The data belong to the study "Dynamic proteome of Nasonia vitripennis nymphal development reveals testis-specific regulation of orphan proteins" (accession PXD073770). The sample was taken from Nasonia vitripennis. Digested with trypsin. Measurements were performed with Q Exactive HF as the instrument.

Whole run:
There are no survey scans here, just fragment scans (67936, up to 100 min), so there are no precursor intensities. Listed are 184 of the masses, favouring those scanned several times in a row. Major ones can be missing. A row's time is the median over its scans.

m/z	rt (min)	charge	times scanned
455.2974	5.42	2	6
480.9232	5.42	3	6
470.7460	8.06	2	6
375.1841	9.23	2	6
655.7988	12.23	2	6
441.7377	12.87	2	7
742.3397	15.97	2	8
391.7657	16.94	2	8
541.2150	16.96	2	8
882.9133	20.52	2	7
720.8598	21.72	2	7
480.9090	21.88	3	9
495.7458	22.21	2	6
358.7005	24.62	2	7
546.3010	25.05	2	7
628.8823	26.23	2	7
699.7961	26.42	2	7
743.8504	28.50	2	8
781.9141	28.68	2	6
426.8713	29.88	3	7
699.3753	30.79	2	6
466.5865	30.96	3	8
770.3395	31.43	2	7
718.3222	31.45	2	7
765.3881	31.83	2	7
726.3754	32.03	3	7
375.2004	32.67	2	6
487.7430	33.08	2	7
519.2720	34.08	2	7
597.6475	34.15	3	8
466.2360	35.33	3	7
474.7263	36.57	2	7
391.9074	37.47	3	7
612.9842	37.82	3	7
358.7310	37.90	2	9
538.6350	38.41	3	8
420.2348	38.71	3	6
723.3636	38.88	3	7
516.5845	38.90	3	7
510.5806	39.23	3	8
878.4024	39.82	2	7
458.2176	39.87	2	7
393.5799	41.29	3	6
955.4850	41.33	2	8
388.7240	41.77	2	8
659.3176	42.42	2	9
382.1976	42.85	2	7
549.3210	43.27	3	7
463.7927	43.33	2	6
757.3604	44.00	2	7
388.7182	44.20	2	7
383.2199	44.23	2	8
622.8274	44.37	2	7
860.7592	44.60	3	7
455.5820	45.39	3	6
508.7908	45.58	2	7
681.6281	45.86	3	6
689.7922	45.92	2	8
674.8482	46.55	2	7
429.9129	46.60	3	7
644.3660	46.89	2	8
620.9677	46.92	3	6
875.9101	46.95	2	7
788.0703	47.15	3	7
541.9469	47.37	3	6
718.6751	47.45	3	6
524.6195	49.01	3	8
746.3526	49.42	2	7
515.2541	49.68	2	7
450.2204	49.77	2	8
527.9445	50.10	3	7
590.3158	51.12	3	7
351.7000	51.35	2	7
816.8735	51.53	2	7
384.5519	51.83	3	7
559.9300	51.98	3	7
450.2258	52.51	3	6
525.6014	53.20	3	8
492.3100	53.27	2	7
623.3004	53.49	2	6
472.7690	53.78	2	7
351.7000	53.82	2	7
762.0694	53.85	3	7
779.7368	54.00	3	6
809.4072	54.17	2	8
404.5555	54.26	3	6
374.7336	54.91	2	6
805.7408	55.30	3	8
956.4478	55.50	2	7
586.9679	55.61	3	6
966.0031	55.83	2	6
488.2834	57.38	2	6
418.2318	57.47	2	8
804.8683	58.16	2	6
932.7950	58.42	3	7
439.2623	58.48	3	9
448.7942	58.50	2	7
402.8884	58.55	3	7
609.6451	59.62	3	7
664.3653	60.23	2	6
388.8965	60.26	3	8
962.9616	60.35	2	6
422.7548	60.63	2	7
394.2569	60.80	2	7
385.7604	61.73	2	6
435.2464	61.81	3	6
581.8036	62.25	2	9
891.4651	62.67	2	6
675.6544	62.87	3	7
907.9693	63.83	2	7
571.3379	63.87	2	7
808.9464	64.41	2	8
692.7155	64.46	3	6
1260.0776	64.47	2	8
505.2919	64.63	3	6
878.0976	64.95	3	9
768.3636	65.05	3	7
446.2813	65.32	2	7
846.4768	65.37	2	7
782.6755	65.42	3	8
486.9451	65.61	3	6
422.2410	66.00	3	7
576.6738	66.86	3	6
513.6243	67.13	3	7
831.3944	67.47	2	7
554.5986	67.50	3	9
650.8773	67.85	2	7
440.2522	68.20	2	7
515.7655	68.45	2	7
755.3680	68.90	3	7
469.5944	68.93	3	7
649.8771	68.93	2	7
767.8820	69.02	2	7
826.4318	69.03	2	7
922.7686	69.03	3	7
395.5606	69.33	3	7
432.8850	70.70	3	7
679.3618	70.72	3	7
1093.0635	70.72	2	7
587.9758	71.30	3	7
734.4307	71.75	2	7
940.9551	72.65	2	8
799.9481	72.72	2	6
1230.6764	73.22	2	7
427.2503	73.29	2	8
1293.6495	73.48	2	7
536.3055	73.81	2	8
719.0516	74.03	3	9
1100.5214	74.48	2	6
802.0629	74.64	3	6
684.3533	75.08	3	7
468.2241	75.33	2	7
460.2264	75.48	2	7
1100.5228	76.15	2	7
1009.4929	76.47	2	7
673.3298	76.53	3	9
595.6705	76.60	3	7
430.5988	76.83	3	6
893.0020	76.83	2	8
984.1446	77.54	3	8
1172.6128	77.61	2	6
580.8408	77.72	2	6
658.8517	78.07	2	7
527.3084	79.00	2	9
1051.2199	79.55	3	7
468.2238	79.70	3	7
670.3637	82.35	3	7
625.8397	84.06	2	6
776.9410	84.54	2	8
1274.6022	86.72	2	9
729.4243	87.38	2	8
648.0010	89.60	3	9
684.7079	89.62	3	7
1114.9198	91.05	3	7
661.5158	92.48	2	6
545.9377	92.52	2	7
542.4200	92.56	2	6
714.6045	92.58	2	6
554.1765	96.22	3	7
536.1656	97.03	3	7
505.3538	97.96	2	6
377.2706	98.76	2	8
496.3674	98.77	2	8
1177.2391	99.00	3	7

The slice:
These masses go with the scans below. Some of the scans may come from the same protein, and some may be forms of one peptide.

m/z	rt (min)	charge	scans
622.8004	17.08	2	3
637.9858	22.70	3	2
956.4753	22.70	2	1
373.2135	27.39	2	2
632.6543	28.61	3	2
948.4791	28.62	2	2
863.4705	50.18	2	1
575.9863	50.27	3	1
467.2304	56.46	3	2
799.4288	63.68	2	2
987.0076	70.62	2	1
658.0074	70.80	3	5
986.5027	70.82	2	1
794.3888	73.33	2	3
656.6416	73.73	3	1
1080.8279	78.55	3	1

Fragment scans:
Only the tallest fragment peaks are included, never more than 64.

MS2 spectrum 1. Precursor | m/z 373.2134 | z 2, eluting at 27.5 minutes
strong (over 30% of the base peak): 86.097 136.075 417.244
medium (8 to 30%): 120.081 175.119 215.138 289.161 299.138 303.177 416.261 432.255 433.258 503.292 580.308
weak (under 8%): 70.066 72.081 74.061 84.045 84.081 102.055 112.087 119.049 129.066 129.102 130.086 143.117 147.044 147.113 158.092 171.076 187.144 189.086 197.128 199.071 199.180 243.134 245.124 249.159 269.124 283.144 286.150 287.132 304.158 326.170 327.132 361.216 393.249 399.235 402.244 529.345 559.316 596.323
Fragment ions: {"74.061": "imm(T)", "84.045": "imm(E-H2O)", "86.097": "imm(L/I)", "102.055": "a1", "112.087": "imm(R-NH3)", "158.092": "y1-NH3", "175.119": "y1", "215.138": "a2", "243.134": "b2", "289.161": "y3", "326.170": "b3-H2O", "402.244": "y4", "503.292": "y5"}
Top candidate: EITIGGR
Est. probability: 80%
Next best: something unlisted, probability 20%

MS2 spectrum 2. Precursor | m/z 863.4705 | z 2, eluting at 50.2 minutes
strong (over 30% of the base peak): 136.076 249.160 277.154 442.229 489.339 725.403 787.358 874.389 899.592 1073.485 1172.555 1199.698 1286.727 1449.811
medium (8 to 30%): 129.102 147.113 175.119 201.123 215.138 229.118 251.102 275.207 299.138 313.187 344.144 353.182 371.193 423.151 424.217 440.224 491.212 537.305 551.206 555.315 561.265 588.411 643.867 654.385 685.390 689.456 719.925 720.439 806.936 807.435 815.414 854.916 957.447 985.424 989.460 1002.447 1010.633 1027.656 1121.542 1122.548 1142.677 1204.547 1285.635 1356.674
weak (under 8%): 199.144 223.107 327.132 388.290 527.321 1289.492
Fragment ions: {"129.102": "y1-H2O", "136.076": "imm(Y)", "147.113": "y1", "201.123": "int(TV)", "215.138": "int(IT)", "223.107": "int(YS-CO)", "249.160": "a2", "251.102": "int(YS)", "275.207": "y2", "277.154": "b2", "299.138": "int(YY-CO)", "327.132": "int(YY)", "388.290": "y3", "423.151": "int(YSGD)", "440.224": "b3", "489.339": "y4", "588.411": "y5", "643.867": "y12 2+", "689.456": "y6", "725.403": "y13 2+", "806.936": "y14 2+", "807.435": "y14 2+ iso1", "899.592": "y8", "1010.633": "y9-NH3", "1027.656": "y9", "1142.677": "y10", "1199.698": "y11", "1286.727": "y12", "1449.811": "y13"}
Top candidate: IYYSGDQPITVTLKK
Est. probability: 90%
Probable second peptide in the scan: ELQALVAQSPEGEEAR, charge 2, m/z 863.94; its peaks: y1 175.119, b3 371.193, b4 442.229, b5 555.315, y5 561.265, b6 654.385, y7 787.358, y8 874.389, y9 1002.447, y10 1073.485, y11 1172.555, y12 1285.635, y13 1356.674

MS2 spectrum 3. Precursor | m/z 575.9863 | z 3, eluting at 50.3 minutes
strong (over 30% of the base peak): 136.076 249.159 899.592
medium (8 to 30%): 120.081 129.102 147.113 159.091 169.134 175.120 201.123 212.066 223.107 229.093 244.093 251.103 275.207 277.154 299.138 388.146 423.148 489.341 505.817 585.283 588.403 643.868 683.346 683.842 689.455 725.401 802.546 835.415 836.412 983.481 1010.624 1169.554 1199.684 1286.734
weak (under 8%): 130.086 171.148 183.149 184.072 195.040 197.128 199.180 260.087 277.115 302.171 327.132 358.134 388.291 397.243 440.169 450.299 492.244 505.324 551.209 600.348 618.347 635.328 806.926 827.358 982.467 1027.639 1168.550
The same neutral mass as scan 2, in a different charge state and at about the same time. Shared peaks include scan 2's y6, y8, y9, y11, y12, y12 2+, y13 2+ and y14 2+.
Fragment ions: {"129.102": "y1-H2O", "130.086": "y1-NH3", "136.076": "imm(Y)", "147.113": "y1", "201.123": "int(TV)", "223.107": "int(YS-CO)", "244.093": "int(DQ)", "249.159": "a2", "251.103": "int(YS)", "260.087": "int(SGD)", "275.207": "y2", "277.154": "b2", "299.138": "int(YY-CO)", "302.171": "int(TVT)", "327.132": "int(YY)", "388.146": "int(SGDQ)", "388.291": "y3", "423.148": "int(YSGD)", "450.299": "y8 2+", "489.341": "y4", "505.324": "y9-H2O 2+", "505.817": "y9-NH3 2+", "588.403": "y5", "600.348": "y11 2+", "643.868": "y12 2+", "689.455": "y6", "725.401": "y13 2+", "802.546": "y7", "806.926": "y14 2+", "827.358": "b7", "899.592": "y8", "1010.624": "y9-NH3", "1027.639": "y9", "1199.684": "y11", "1286.734": "y12"}
Top candidate: IYYSGDQPITVTLKK
Est. probability: 99%

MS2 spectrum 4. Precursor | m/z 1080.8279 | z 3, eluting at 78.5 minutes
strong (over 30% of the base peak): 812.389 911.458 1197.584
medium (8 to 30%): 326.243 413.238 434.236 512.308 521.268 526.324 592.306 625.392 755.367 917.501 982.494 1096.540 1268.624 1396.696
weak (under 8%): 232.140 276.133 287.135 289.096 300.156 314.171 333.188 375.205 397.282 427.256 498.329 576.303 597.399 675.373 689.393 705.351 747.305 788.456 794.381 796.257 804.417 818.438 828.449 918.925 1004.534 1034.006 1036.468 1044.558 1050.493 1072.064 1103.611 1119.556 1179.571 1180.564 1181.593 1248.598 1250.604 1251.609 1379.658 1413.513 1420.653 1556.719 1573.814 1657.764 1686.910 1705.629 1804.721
Fragment ions: {"232.140": "y2", "287.135": "int(ATN)", "289.096": "int(C[Carbamidomethyl]Q)", "300.156": "int(AEV)", "314.171": "int(IAE)", "326.243": "b3", "333.188": "y3", "397.282": "b4", "413.238": "int(VIAE)", "434.236": "y4", "498.329": "a5", "521.268": "y5", "526.324": "b5", "592.306": "y6", "597.399": "a6", "625.392": "b6", "755.367": "y7", "788.456": "b7", "794.381": "y8-H2O", "812.389": "y8", "911.458": "y9", "917.501": "b8", "982.494": "y10", "1004.534": "b9", "1096.540": "y11", "1119.556": "b10", "1179.571": "y12-H2O", "1180.564": "y12-NH3", "1197.584": "y12", "1248.598": "b11", "1250.604": "y13-H2O", "1251.609": "y13-NH3", "1268.624": "y13", "1379.658": "y14-NH3", "1420.653": "b13", "1556.719": "y15", "1657.764": "y16"}
Top candidate: LVIAEVYESDEGDYTC[Carbamidomethyl]QATNAVGYASTTGR
Est. probability: 99%

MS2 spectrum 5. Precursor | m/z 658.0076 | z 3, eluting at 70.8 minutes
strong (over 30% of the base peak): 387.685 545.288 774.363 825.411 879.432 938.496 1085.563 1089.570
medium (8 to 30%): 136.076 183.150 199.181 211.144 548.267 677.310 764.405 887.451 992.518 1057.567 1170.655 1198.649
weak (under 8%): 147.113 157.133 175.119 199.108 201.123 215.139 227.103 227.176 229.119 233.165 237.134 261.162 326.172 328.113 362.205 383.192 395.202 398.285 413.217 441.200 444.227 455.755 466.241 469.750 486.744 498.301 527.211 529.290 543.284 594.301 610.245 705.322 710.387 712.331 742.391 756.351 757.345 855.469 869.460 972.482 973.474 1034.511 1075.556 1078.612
Fragment ions: {"147.113": "y1", "183.150": "int(IP-CO)", "199.108": "int(PE-CO)", "201.123": "a2", "211.144": "int(IP)", "227.103": "int(PE)", "229.119": "b2", "233.165": "int(LF-CO)", "261.162": "int(LF)", "326.172": "int(IPD)", "328.113": "int(PDD)", "362.205": "y3", "387.685": "y7 2+", "441.200": "int(IPDD)", "444.227": "y8 2+", "469.750": "b8 2+", "498.301": "b4", "527.211": "int(PEGEN)", "543.284": "b9 2+", "548.267": "y5", "677.310": "y6", "710.387": "b6", "756.351": "y7-H2O", "757.345": "y7-NH3", "774.363": "y7", "825.411": "b7", "887.451": "y8", "938.496": "b8", "1034.511": "y9", "1057.567": "a9", "1085.563": "b9", "1170.655": "a10", "1198.649": "b10"}
Top candidate: IDRIPDDLFLPEGENTK
Est. probability: 99%

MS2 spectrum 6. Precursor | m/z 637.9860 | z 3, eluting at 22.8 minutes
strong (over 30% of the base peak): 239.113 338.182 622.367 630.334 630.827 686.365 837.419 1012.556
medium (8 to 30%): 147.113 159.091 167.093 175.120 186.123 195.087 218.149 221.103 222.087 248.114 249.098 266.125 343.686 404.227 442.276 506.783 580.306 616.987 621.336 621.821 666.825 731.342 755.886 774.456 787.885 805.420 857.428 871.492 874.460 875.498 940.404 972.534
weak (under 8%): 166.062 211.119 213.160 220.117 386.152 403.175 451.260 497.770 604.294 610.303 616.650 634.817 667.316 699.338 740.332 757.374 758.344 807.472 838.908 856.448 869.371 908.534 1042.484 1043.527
Fragment ions: {"175.120": "y1", "186.123": "int(GK)", "211.119": "a2", "213.160": "int(VL)", "221.103": "b2-H2O", "239.113": "b2", "338.182": "b3", "343.686": "y6 2+", "442.276": "y4", "451.260": "b4", "580.306": "b5", "616.650": "precursor-CH4SO 3+", "616.987": "precursor-CH4SO 3+ iso1", "622.367": "y6-CH4SO", "666.825": "y12 2+", "686.365": "y6", "731.342": "y13 2+", "740.332": "b6", "755.886": "y14-CH4SO 2+", "787.885": "y14 2+", "805.420": "y15-CH4SO 2+", "837.419": "y15 2+", "869.371": "b7", "871.492": "y8", "908.534": "y9-CH4SO", "940.404": "b8", "972.534": "y9"}
Top candidate: THVLEC[Carbamidomethyl]EATGKPM[Oxidation]PVAR
Est. probability: 99%

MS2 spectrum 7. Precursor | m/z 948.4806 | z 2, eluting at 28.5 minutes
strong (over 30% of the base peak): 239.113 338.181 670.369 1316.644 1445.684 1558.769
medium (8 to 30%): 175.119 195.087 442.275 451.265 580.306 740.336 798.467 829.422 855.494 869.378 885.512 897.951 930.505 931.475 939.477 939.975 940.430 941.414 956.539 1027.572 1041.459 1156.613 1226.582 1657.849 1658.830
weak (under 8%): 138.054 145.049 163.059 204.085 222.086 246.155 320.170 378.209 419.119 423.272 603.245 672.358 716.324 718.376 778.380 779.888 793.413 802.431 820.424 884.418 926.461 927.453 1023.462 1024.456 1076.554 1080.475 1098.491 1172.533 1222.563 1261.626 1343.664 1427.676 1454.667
Against scan 6, this peptide measures about 15.99 Da lighter. The peaks in common include that scan's b2, b3, b4, b5, b6, b7, y1 and y4. Moved by the same mass, divided by the ion's charge: scan 6's y6 to 670.369, y8 to 855.494, y9 to 956.539, y14 2+ to 779.888, y15 2+ to 829.422.
Fragment ions: {"175.119": "y1", "239.113": "b2", "246.155": "y2", "320.170": "b3-H2O", "338.181": "b3", "419.119": "int(EC[Carbamidomethyl]E)", "423.272": "a4", "442.275": "y4", "451.265": "b4", "580.306": "b5", "670.369": "y6", "740.336": "b6", "779.888": "y14 2+", "798.467": "y7", "820.424": "y15-H2O 2+", "829.422": "y15 2+", "855.494": "y8", "869.378": "b7", "897.951": "y16 2+", "939.477": "precursor-H2O 2+", "939.975": "precursor-H2O 2+ iso1", "956.539": "y9", "1023.462": "b9-H2O", "1027.572": "y10", "1041.459": "b9", "1080.475": "b10-H2O", "1098.491": "b10", "1156.613": "y11", "1226.582": "b11", "1316.644": "y12", "1427.676": "y13-H2O", "1445.684": "y13", "1454.667": "b13", "1558.769": "y14", "1657.849": "y15"}
Top candidate: THVLEC[Carbamidomethyl]EATGKPMPVAR
Est. probability: 99%

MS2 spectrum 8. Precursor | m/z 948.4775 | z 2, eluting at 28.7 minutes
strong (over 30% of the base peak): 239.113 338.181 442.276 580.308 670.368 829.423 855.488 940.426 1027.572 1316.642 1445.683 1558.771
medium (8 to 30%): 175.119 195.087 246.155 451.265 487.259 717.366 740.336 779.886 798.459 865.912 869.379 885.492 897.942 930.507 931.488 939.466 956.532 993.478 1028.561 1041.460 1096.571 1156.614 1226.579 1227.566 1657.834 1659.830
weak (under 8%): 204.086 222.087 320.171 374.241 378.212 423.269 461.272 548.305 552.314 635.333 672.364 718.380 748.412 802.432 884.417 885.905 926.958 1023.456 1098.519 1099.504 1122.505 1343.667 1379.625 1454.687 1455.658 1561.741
Same precursor as scan 7 and at about the same time. Shared peaks include scan 7's y11, y12, y13, y14, y14 2+, y15, y15 2+ and y16 2+.
Fragment ions: {"175.119": "y1", "239.113": "b2", "246.155": "y2", "320.171": "b3-H2O", "338.181": "b3", "423.269": "a4", "442.276": "y4", "451.265": "b4", "552.314": "a5", "580.308": "b5", "670.368": "y6", "740.336": "b6", "779.886": "y14 2+", "798.459": "y7", "829.423": "y15 2+", "855.488": "y8", "869.379": "b7", "897.942": "y16 2+", "939.466": "precursor-H2O 2+", "940.426": "b8", "956.532": "y9", "1023.456": "b9-H2O", "1027.572": "y10", "1041.460": "b9", "1156.614": "y11", "1226.579": "b11", "1316.642": "y12", "1445.683": "y13", "1454.687": "b13", "1558.771": "y14", "1657.834": "y15"}
Top candidate: THVLEC[Carbamidomethyl]EATGKPMPVAR
Est. probability: 99%

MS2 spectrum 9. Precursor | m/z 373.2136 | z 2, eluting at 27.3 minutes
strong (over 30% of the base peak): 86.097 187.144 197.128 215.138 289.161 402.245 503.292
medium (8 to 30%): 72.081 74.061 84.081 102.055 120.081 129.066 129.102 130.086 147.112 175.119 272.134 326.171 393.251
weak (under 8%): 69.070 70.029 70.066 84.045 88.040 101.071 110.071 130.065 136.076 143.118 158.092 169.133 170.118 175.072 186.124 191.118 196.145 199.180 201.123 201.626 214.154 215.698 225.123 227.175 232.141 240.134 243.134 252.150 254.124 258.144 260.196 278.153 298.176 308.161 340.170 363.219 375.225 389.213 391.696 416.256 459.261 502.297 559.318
Fragment ions: {"74.061": "imm(T)", "84.045": "imm(E-H2O)", "86.097": "imm(L/I)", "102.055": "a1", "158.092": "y1-NH3", "175.119": "y1", "201.626": "y4 2+", "215.138": "a2", "225.123": "b2-H2O", "232.141": "y2", "243.134": "b2", "252.150": "y5 2+", "272.134": "y3-NH3", "289.161": "y3", "326.171": "b3-H2O", "402.245": "y4", "503.292": "y5"}
Top candidate: EITIGGR
Est. probability: 99%

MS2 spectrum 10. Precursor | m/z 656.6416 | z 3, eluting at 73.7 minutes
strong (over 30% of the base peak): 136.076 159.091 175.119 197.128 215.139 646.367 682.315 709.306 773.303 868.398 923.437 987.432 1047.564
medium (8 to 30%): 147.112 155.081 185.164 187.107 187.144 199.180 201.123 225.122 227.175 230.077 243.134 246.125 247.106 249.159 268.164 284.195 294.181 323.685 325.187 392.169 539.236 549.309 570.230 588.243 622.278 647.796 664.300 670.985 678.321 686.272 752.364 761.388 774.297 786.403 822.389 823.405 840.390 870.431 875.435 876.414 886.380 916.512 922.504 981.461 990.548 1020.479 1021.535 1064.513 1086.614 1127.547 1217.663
Fragment ions: {"159.091": "imm(W)", "175.119": "y1", "187.107": "a2", "392.169": "y3", "539.236": "y4", "664.300": "b6-H2O", "682.315": "b6", "686.272": "y5", "709.306": "y6-CH4SO", "773.303": "y6", "822.389": "y7-CH4SO", "840.390": "a7", "868.398": "b7", "886.380": "y7", "923.437": "y8-CH4SO", "981.461": "b8", "987.432": "y8", "1064.513": "b9-H2O"}
Top candidate: DVTHTQWITISM[Oxidation]FGC[Carbamidomethyl]R
Est. probability: 99%

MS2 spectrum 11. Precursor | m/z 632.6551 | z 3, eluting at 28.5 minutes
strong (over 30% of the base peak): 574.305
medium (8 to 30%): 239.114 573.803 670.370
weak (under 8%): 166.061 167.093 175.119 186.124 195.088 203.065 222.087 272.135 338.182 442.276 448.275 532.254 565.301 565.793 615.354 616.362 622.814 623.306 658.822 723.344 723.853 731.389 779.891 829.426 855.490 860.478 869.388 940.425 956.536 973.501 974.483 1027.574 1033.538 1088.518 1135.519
The same neutral mass as scan 8, at another charge and at about the same time. Recurring here: scan 8's y1, y4, y6, y8, y9, y10, y14 2+ and y15 2+.
Fragment ions: {"175.119": "y1", "239.114": "b2", "338.182": "b3", "442.276": "y4", "658.822": "y12 2+", "670.370": "y6", "723.344": "y13 2+", "723.853": "y13 2+ iso1", "779.891": "y14 2+", "829.426": "y15 2+", "855.490": "y8", "869.388": "b7", "940.425": "b8", "956.536": "y9", "1027.574": "y10"}
Top candidate: THVLEC[Carbamidomethyl]EATGKPMPVAR
Est. probability: 99%

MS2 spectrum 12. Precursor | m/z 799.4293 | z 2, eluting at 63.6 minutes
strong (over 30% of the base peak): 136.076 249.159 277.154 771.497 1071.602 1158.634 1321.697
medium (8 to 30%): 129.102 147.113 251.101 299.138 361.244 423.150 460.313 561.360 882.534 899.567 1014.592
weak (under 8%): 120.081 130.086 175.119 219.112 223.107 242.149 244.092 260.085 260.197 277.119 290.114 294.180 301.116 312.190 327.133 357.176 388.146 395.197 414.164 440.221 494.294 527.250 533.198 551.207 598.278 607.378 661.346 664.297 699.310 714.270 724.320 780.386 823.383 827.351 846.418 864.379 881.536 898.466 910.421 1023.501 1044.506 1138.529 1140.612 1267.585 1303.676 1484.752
Compared with scan 2, this peptide measures about 128.08 Da lighter. Recurring here: that scan's b2, b3 and y1. Moved by the same mass, divided by the ion's charge: that scan's y6 to 561.360 (y5 here), y8 to 771.497 (y7 here), y11 to 1071.602 (y10 here), y12 to 1158.634 (y11 here), y13 2+ to 661.346 (y12 2+ here).
Fragment ions: {"129.102": "y1-H2O", "130.086": "y1-NH3", "136.076": "imm(Y)", "147.113": "y1", "223.107": "int(YS-CO)", "244.092": "int(DQ)", "249.159": "a2", "251.101": "int(YS)", "260.085": "int(SGD)", "260.197": "y2", "277.154": "b2", "294.180": "int(PIT-H2O)", "299.138": "int(YY-CO)", "301.116": "int(GDQ)", "312.190": "int(PIT)", "327.133": "int(YY)", "361.244": "y3", "388.146": "int(SGDQ)", "414.164": "int(YYS)", "423.150": "int(YSGD)", "440.221": "b3", "460.313": "y4", "527.250": "b4", "561.360": "y5", "661.346": "y12 2+", "771.497": "y7", "827.351": "b7", "881.536": "y8-H2O", "882.534": "y8-NH3", "1071.602": "y10", "1158.634": "y11", "1303.676": "y12-H2O", "1321.697": "y12", "1484.752": "y13"}
Top candidate: IYYSGDQPITVTLK
Est. probability: 99%

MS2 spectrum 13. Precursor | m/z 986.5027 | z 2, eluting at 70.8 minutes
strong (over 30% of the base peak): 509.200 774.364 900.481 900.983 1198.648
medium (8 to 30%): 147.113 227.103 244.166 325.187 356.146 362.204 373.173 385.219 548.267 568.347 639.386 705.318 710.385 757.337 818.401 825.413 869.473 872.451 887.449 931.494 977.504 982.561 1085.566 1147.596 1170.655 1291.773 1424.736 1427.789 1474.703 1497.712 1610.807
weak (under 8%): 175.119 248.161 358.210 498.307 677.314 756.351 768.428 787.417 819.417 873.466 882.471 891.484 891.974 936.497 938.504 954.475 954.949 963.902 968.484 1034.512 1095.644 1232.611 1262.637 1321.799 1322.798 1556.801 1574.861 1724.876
The same neutral mass as scan 5, at another charge and at about the same time. Recurring here: that scan's b10, y1, y3, y5, y6, y7, y8 and y9.
Fragment ions: {"147.113": "y1", "248.161": "y2", "362.204": "y3", "385.219": "b3", "498.307": "b4", "548.267": "y5", "677.314": "y6", "710.385": "b6", "756.351": "y7-H2O", "757.337": "y7-NH3", "774.364": "y7", "825.413": "b7", "872.451": "y15 2+", "887.449": "y8", "938.504": "b8", "977.504": "precursor-H2O 2+", "1034.512": "y9", "1085.566": "b9", "1147.596": "y10", "1170.655": "a10", "1198.648": "b10", "1262.637": "y11", "1424.736": "b12", "1474.703": "y13", "1610.807": "b14"}
Top candidate: IDRIPDDLFLPEGENTK
Est. probability: 99%

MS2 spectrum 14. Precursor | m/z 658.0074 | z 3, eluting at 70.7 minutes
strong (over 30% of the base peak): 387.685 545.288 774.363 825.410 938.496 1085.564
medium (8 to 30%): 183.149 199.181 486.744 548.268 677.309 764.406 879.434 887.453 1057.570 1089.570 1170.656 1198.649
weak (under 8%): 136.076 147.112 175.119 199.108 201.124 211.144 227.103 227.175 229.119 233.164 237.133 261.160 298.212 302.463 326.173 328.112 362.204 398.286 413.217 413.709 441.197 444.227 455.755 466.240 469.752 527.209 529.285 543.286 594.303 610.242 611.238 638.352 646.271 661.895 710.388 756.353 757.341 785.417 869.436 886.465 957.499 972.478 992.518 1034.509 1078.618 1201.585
Same precursor as scan 5 and at about the same time. Shared peaks include that scan's y3, y5, y6, y7, y7 2+, y8, y8 2+ and y9.
Fragment ions: {"147.112": "y1", "183.149": "int(IP-CO)", "199.108": "int(PE-CO)", "201.124": "a2", "211.144": "int(IP)", "227.103": "int(PE)", "229.119": "b2", "233.164": "int(LF-CO)", "261.160": "int(LF)", "326.173": "int(IPD)", "328.112": "int(PDD)", "362.204": "y3", "387.685": "y7 2+", "441.197": "int(IPDD)", "444.227": "y8 2+", "469.752": "b8 2+", "527.209": "int(PEGEN)", "543.286": "b9 2+", "548.268": "y5", "677.309": "y6", "710.388": "b6", "756.353": "y7-H2O", "757.341": "y7-NH3", "774.363": "y7", "825.410": "b7", "869.436": "y8-H2O", "887.453": "y8", "938.496": "b8", "1034.509": "y9", "1057.570": "a9", "1085.564": "b9", "1170.656": "a10", "1198.649": "b10"}
Top candidate: IDRIPDDLFLPEGENTK
Est. probability: 99%

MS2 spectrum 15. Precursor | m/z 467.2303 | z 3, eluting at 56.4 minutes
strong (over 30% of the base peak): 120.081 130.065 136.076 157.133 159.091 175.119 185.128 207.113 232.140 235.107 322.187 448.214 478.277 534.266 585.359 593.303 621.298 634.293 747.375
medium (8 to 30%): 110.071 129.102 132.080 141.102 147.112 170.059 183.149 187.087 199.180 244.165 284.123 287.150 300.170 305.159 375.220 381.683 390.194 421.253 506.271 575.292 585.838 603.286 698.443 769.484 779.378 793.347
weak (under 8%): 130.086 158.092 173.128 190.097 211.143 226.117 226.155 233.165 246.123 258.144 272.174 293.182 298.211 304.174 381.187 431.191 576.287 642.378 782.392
Fragment ions: {"120.081": "imm(F)", "158.092": "y1-NH3", "159.091": "imm(W)", "175.119": "y1", "287.150": "b2-NH3", "304.174": "b2", "305.159": "y2-NH3", "322.187": "y2", "381.187": "y6-H2O 2+", "381.683": "y6-NH3 2+", "390.194": "y6 2+", "421.253": "y3", "478.277": "y4", "506.271": "a4", "534.266": "b4", "575.292": "y5-H2O", "593.303": "y5", "603.286": "b5-H2O", "621.298": "b5", "779.378": "y6"}
Top candidate: FRTESWDGVFR
Est. probability: 99%
Probable second peptide in the scan: ALLWTDGR, charge 2, m/z 466.25; its peaks: b2 185.128, y2 232.140, b3 298.211, y4 448.214, y5 634.293, y6 747.375

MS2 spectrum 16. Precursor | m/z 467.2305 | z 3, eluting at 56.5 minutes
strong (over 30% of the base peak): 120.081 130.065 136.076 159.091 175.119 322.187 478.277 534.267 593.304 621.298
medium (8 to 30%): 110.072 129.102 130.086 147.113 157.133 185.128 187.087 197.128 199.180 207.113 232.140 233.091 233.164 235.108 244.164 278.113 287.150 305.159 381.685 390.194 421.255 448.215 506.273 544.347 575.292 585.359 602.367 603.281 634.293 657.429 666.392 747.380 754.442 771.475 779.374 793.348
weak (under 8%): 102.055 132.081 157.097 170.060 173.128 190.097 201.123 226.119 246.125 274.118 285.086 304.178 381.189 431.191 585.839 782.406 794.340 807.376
The same precursor as scan 15 and at about the same time. The peaks in common include that scan's b4, b5, y1, y2, y3, y4, y5 and y6 2+.
Fragment ions: {"102.055": "imm(E)", "120.081": "imm(F)", "129.102": "int(GV-CO)", "157.097": "int(GV)", "159.091": "imm(W)", "175.119": "y1", "246.125": "int(SW-CO)", "274.118": "int(SW)", "287.150": "b2-NH3", "304.178": "b2", "305.159": "y2-NH3", "322.187": "y2", "381.189": "y6-H2O 2+", "381.685": "y6-NH3 2+", "390.194": "y6 2+", "421.255": "y3", "478.277": "y4", "506.273": "a4", "534.267": "b4", "575.292": "y5-H2O", "593.304": "y5", "621.298": "b5", "807.376": "b6"}
Top candidate: FRTESWDGVFR
Est. probability: 99%

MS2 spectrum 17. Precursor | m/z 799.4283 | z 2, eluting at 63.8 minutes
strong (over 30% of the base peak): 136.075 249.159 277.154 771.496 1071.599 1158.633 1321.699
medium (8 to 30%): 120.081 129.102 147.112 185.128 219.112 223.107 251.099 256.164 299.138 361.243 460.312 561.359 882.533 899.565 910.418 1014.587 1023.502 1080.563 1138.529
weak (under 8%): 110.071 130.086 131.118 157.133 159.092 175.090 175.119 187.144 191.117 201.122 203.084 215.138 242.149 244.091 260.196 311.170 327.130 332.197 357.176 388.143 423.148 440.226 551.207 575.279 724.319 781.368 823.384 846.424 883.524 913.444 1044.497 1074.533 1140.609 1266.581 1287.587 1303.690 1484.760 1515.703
The same precursor as scan 12 and at about the same time. Shared peaks include scan 12's y3, y4, y5, y7, y10, y11, y12 and y13.
Fragment ions: {"129.102": "y1-H2O", "130.086": "y1-NH3", "136.075": "imm(Y)", "147.112": "y1", "187.144": "int(IT-CO)", "201.122": "int(TV)", "215.138": "int(IT)", "244.091": "int(DQ)", "249.159": "a2", "260.196": "y2", "277.154": "b2", "299.138": "int(YY-CO)", "327.130": "int(YY)", "361.243": "y3", "388.143": "int(SGDQ)", "423.148": "int(YSGD)", "460.312": "y4", "561.359": "y5", "771.496": "y7", "882.533": "y8-NH3", "1014.587": "y9", "1071.599": "y10", "1138.529": "b10", "1158.633": "y11", "1303.690": "y12-H2O", "1321.699": "y12", "1484.760": "y13"}
Top candidate: IYYSGDQPITVTLK
Est. probability: 99%

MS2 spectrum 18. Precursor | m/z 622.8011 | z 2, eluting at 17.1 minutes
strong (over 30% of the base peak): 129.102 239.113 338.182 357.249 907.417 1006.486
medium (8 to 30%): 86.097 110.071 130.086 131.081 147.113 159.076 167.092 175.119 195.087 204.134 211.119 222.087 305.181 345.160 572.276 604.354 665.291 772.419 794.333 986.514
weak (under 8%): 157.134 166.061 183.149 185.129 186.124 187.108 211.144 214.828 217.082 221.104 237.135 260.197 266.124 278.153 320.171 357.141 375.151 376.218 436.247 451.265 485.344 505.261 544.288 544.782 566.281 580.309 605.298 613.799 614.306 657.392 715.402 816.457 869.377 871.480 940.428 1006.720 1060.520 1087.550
Compared with scan 8, this peptide measures about 651.35 Da lighter. Recurring here: that scan's b2, b3, b4, b5 and b7. Shifted by that mass: that scan's y8 to 204.134 (y2 here), y9 to 305.181 (y3 here), y10 to 376.218 (y4 here), y11 to 505.261 (y5 here), y12 to 665.291 (y6 here).
Fragment ions: {"86.097": "imm(L/I)", "110.071": "imm(H)", "129.102": "y1-H2O", "130.086": "y1-NH3", "131.081": "int(TG-CO)", "147.113": "y1", "159.076": "int(TG)", "186.124": "y2-H2O", "187.108": "y2-NH3", "204.134": "y2", "211.119": "a2", "221.104": "b2-H2O", "237.135": "int(HV)", "239.113": "b2", "305.181": "y3", "320.171": "b3-H2O", "338.182": "b3", "376.218": "y4", "451.265": "b4", "505.261": "y5", "572.276": "y10 2+", "580.309": "b5", "613.799": "precursor-H2O 2+", "614.306": "precursor-H2O 2+ iso1", "665.291": "y6", "794.333": "y7", "869.377": "b7", "907.417": "y8", "1006.486": "y9"}
Top candidate: THVLEC[Carbamidomethyl]EATGK
Est. probability: 99%

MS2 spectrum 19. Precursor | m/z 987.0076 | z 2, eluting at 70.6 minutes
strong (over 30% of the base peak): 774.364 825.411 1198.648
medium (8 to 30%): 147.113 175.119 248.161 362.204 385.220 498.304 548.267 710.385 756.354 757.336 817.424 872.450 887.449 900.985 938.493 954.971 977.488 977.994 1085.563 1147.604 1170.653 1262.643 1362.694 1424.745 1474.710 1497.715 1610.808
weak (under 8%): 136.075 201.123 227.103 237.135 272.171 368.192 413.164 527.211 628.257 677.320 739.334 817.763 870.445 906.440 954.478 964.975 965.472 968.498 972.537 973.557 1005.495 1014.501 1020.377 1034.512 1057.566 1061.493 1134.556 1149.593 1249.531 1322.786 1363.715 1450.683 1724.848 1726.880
Fragment ions: {"147.113": "y1", "201.123": "a2", "227.103": "int(PE)", "248.161": "y2", "362.204": "y3", "368.192": "b3-NH3", "385.220": "b3", "498.304": "b4", "527.211": "int(PEGEN)", "548.267": "y5", "628.257": "int(PEGENT)", "710.385": "b6", "756.354": "y7-H2O", "757.336": "y7-NH3", "774.364": "y7", "825.411": "b7", "872.450": "y15 2+", "887.449": "y8", "938.493": "b8", "977.994": "precursor-NH3 2+", "1034.512": "y9", "1057.566": "a9", "1085.563": "b9", "1147.604": "y10", "1170.653": "a10", "1198.648": "b10", "1424.745": "b12", "1474.710": "y13", "1610.808": "b14", "1724.848": "b15", "1726.880": "y15-NH3"}
Top candidate: IDRIPDDLFLPEGENTK with an M+1 precursor
Est. probability: 99%

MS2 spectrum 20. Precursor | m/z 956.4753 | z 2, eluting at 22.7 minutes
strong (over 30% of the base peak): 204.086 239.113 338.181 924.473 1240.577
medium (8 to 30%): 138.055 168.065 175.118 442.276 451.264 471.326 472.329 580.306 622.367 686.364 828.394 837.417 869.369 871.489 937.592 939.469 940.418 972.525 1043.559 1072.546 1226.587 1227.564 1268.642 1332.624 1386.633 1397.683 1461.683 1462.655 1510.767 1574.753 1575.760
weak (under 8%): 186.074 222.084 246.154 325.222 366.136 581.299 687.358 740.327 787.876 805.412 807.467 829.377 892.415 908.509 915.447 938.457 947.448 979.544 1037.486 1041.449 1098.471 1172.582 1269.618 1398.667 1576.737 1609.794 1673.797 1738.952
The same neutral mass as scan 6, at another charge and at about the same time. Shared peaks include that scan's b8, y1, y4, y6, y8, y9, y14 2+ and y15 2+.
Fragment ions: {"175.118": "y1", "239.113": "b2", "246.154": "y2", "338.181": "b3", "442.276": "y4", "451.264": "b4", "580.306": "b5", "622.367": "y6-CH4SO", "686.364": "y6", "740.327": "b6", "787.876": "y14 2+", "805.412": "y15-CH4SO 2+", "837.417": "y15 2+", "869.369": "b7", "871.489": "y8", "924.473": "precursor-CH4SO 2+", "940.418": "b8", "972.525": "y9", "1041.449": "b9", "1043.559": "y10", "1098.471": "b10", "1226.587": "b11", "1268.642": "y12-CH4SO", "1332.624": "y12", "1397.683": "y13-CH4SO", "1461.683": "y13", "1510.767": "y14-CH4SO", "1574.753": "y14", "1575.760": "y14 iso1"}
Top candidate: THVLEC[Carbamidomethyl]EATGKPM[Oxidation]PVAR
Est. probability: 99%

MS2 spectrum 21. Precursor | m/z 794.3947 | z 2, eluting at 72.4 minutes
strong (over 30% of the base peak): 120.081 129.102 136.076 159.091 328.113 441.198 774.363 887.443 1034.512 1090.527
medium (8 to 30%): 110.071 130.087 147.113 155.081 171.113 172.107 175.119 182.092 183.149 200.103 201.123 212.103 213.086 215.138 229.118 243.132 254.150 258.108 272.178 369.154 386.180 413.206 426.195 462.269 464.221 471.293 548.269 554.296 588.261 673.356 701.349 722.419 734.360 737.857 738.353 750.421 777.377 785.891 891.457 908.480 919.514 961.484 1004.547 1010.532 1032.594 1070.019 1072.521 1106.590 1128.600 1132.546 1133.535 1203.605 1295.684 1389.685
Relative to scan 13, this peptide measures about 384.22 Da lighter. Shared peaks include that scan's y1, y5, y7, y8 and y9. Shifted by that mass: that scan's b7 to 441.198 (b4 here), b9 to 701.349 (b6 here).
Fragment ions: {"120.081": "imm(F)", "129.102": "y1-H2O", "130.087": "y1-NH3", "147.113": "y1", "183.149": "a2", "328.113": "int(PDD)", "413.206": "a4", "441.198": "b4", "471.293": "int(LFLP)", "548.269": "y5", "673.356": "a6", "701.349": "b6", "737.857": "y13 2+", "738.353": "y13 2+ iso1", "774.363": "y7", "785.891": "precursor-NH3 2+", "887.443": "y8", "1034.512": "y9"}
Top candidate: IPDDLFLPEGENTK
Est. probability: 90%

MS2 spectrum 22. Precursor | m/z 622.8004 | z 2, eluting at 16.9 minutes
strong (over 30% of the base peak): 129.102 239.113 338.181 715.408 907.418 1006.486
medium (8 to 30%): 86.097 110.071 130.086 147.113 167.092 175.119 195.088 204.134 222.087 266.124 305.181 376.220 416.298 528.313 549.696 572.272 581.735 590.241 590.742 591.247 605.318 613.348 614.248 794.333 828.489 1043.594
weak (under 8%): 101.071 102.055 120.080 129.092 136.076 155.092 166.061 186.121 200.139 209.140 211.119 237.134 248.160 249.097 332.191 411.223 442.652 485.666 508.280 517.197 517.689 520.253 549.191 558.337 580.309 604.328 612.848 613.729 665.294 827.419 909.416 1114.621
Same precursor as scan 18 and at about the same time. The peaks in common include scan 18's y2, y3, y4, y6, y7, y8, y9 and y10 2+.
Fragment ions: {"86.097": "imm(L/I)", "102.055": "imm(E)", "110.071": "imm(H)", "129.102": "y1-H2O", "130.086": "y1-NH3", "147.113": "y1", "186.121": "y2-H2O", "204.134": "y2", "209.140": "int(HV-CO)", "211.119": "a2", "237.134": "int(HV)", "239.113": "b2", "305.181": "y3", "338.181": "b3", "376.220": "y4", "572.272": "y10 2+", "580.309": "b5", "665.294": "y6", "794.333": "y7", "907.418": "y8", "1006.486": "y9"}
Top candidate: THVLEC[Carbamidomethyl]EATGK
Est. probability: 99%

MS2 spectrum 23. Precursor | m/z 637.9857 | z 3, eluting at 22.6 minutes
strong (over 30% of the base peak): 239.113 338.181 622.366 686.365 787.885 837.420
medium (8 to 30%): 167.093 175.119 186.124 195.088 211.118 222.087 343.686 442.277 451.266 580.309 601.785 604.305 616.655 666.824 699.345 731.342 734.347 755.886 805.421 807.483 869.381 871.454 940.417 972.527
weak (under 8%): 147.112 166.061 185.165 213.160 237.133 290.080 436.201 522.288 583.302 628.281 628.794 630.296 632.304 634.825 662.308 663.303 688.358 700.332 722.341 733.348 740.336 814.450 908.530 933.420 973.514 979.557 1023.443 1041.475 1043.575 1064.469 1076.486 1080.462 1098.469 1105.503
Same neutral mass as scan 20, in a different charge state and at about the same time. The peaks in common include that scan's b7, b8, y1, y4, y6, y9, y14 2+ and y15 2+.
Fragment ions: {"175.119": "y1", "185.165": "int(VL-CO)", "186.124": "int(GK)", "211.118": "a2", "213.160": "int(VL)", "237.133": "int(HV)", "239.113": "b2", "290.080": "int(EC[Carbamidomethyl])", "338.181": "b3", "343.686": "y6 2+", "442.277": "y4", "451.266": "b4", "522.288": "y10 2+", "580.309": "b5", "604.305": "y16 3+", "616.655": "precursor-CH4SO 3+", "622.366": "y6-CH4SO", "632.304": "precursor-NH3 3+", "634.825": "y12-CH4SO 2+", "666.824": "y12 2+", "686.365": "y6", "699.345": "y13-CH4SO 2+", "731.342": "y13 2+", "740.336": "b6", "755.886": "y14-CH4SO 2+", "787.885": "y14 2+", "805.421": "y15-CH4SO 2+", "807.483": "y8-CH4SO", "837.420": "y15 2+", "869.381": "b7", "908.530": "y9-CH4SO", "940.417": "b8", "972.527": "y9", "1041.475": "b9"}
Top candidate: THVLEC[Carbamidomethyl]EATGKPM[Oxidation]PVAR
Est. probability: 99%

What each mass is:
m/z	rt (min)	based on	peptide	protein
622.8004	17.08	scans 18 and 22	THVLEC[Carbamidomethyl]EATGK	non-specific serine/threonine protein kinase (A0A7M7T6N7)
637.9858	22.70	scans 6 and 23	THVLEC[Carbamidomethyl]EATGKPM[Oxidation]PVAR	non-specific serine/threonine protein kinase (A0A7M7T6N7)
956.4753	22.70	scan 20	THVLEC[Carbamidomethyl]EATGKPM[Oxidation]PVAR	non-specific serine/threonine protein kinase (A0A7M7T6N7)
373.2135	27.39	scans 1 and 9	EITIGGR	non-specific serine/threonine protein kinase (A0A7M7T6N7)
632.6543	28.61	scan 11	THVLEC[Carbamidomethyl]EATGKPMPVAR	non-specific serine/threonine protein kinase (A0A7M7T6N7)
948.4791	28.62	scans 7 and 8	THVLEC[Carbamidomethyl]EATGKPMPVAR	non-specific serine/threonine protein kinase (A0A7M7T6N7)
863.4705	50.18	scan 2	IYYSGDQPITVTLKK	non-specific serine/threonine protein kinase (A0A7M7T6N7)
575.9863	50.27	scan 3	IYYSGDQPITVTLKK	non-specific serine/threonine protein kinase (A0A7M7T6N7)
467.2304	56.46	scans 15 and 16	FRTESWDGVFR	non-specific serine/threonine protein kinase (A0A7M7T6N7)
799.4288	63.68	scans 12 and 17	IYYSGDQPITVTLK	non-specific serine/threonine protein kinase (A0A7M7T6N7)
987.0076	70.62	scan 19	IDRIPDDLFLPEGENTK with an M+1 precursor	non-specific serine/threonine protein kinase (A0A7M7T6N7)
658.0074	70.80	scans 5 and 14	IDRIPDDLFLPEGENTK	non-specific serine/threonine protein kinase (A0A7M7T6N7)
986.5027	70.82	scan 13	IDRIPDDLFLPEGENTK	non-specific serine/threonine protein kinase (A0A7M7T6N7)
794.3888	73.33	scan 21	IPDDLFLPEGENTK	non-specific serine/threonine protein kinase (A0A7M7T6N7)
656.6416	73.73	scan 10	DVTHTQWITISM[Oxidation]FGC[Carbamidomethyl]R	non-specific serine/threonine protein kinase (A0A7M7T6N7)
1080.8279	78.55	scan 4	LVIAEVYESDEGDYTC[Carbamidomethyl]QATNAVGYASTTGR	non-specific serine/threonine protein kinase (A0A7M7T6N7)

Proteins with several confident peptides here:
- Scans 2, 3, 4, 5, 6, 7, 8, 9, 10, 11, 12, 13, 14, 15, 16, 17, 18, 19, 20, 21, 22 and 23: 10 peptides of non-specific serine/threonine protein kinase (A0A7M7T6N7). These scans cover residues 7730-7746, 7753-7800, 7809-7825, 7828-7842 and 7943-7958 of its 9453 residues. Scan 1 may belong here too.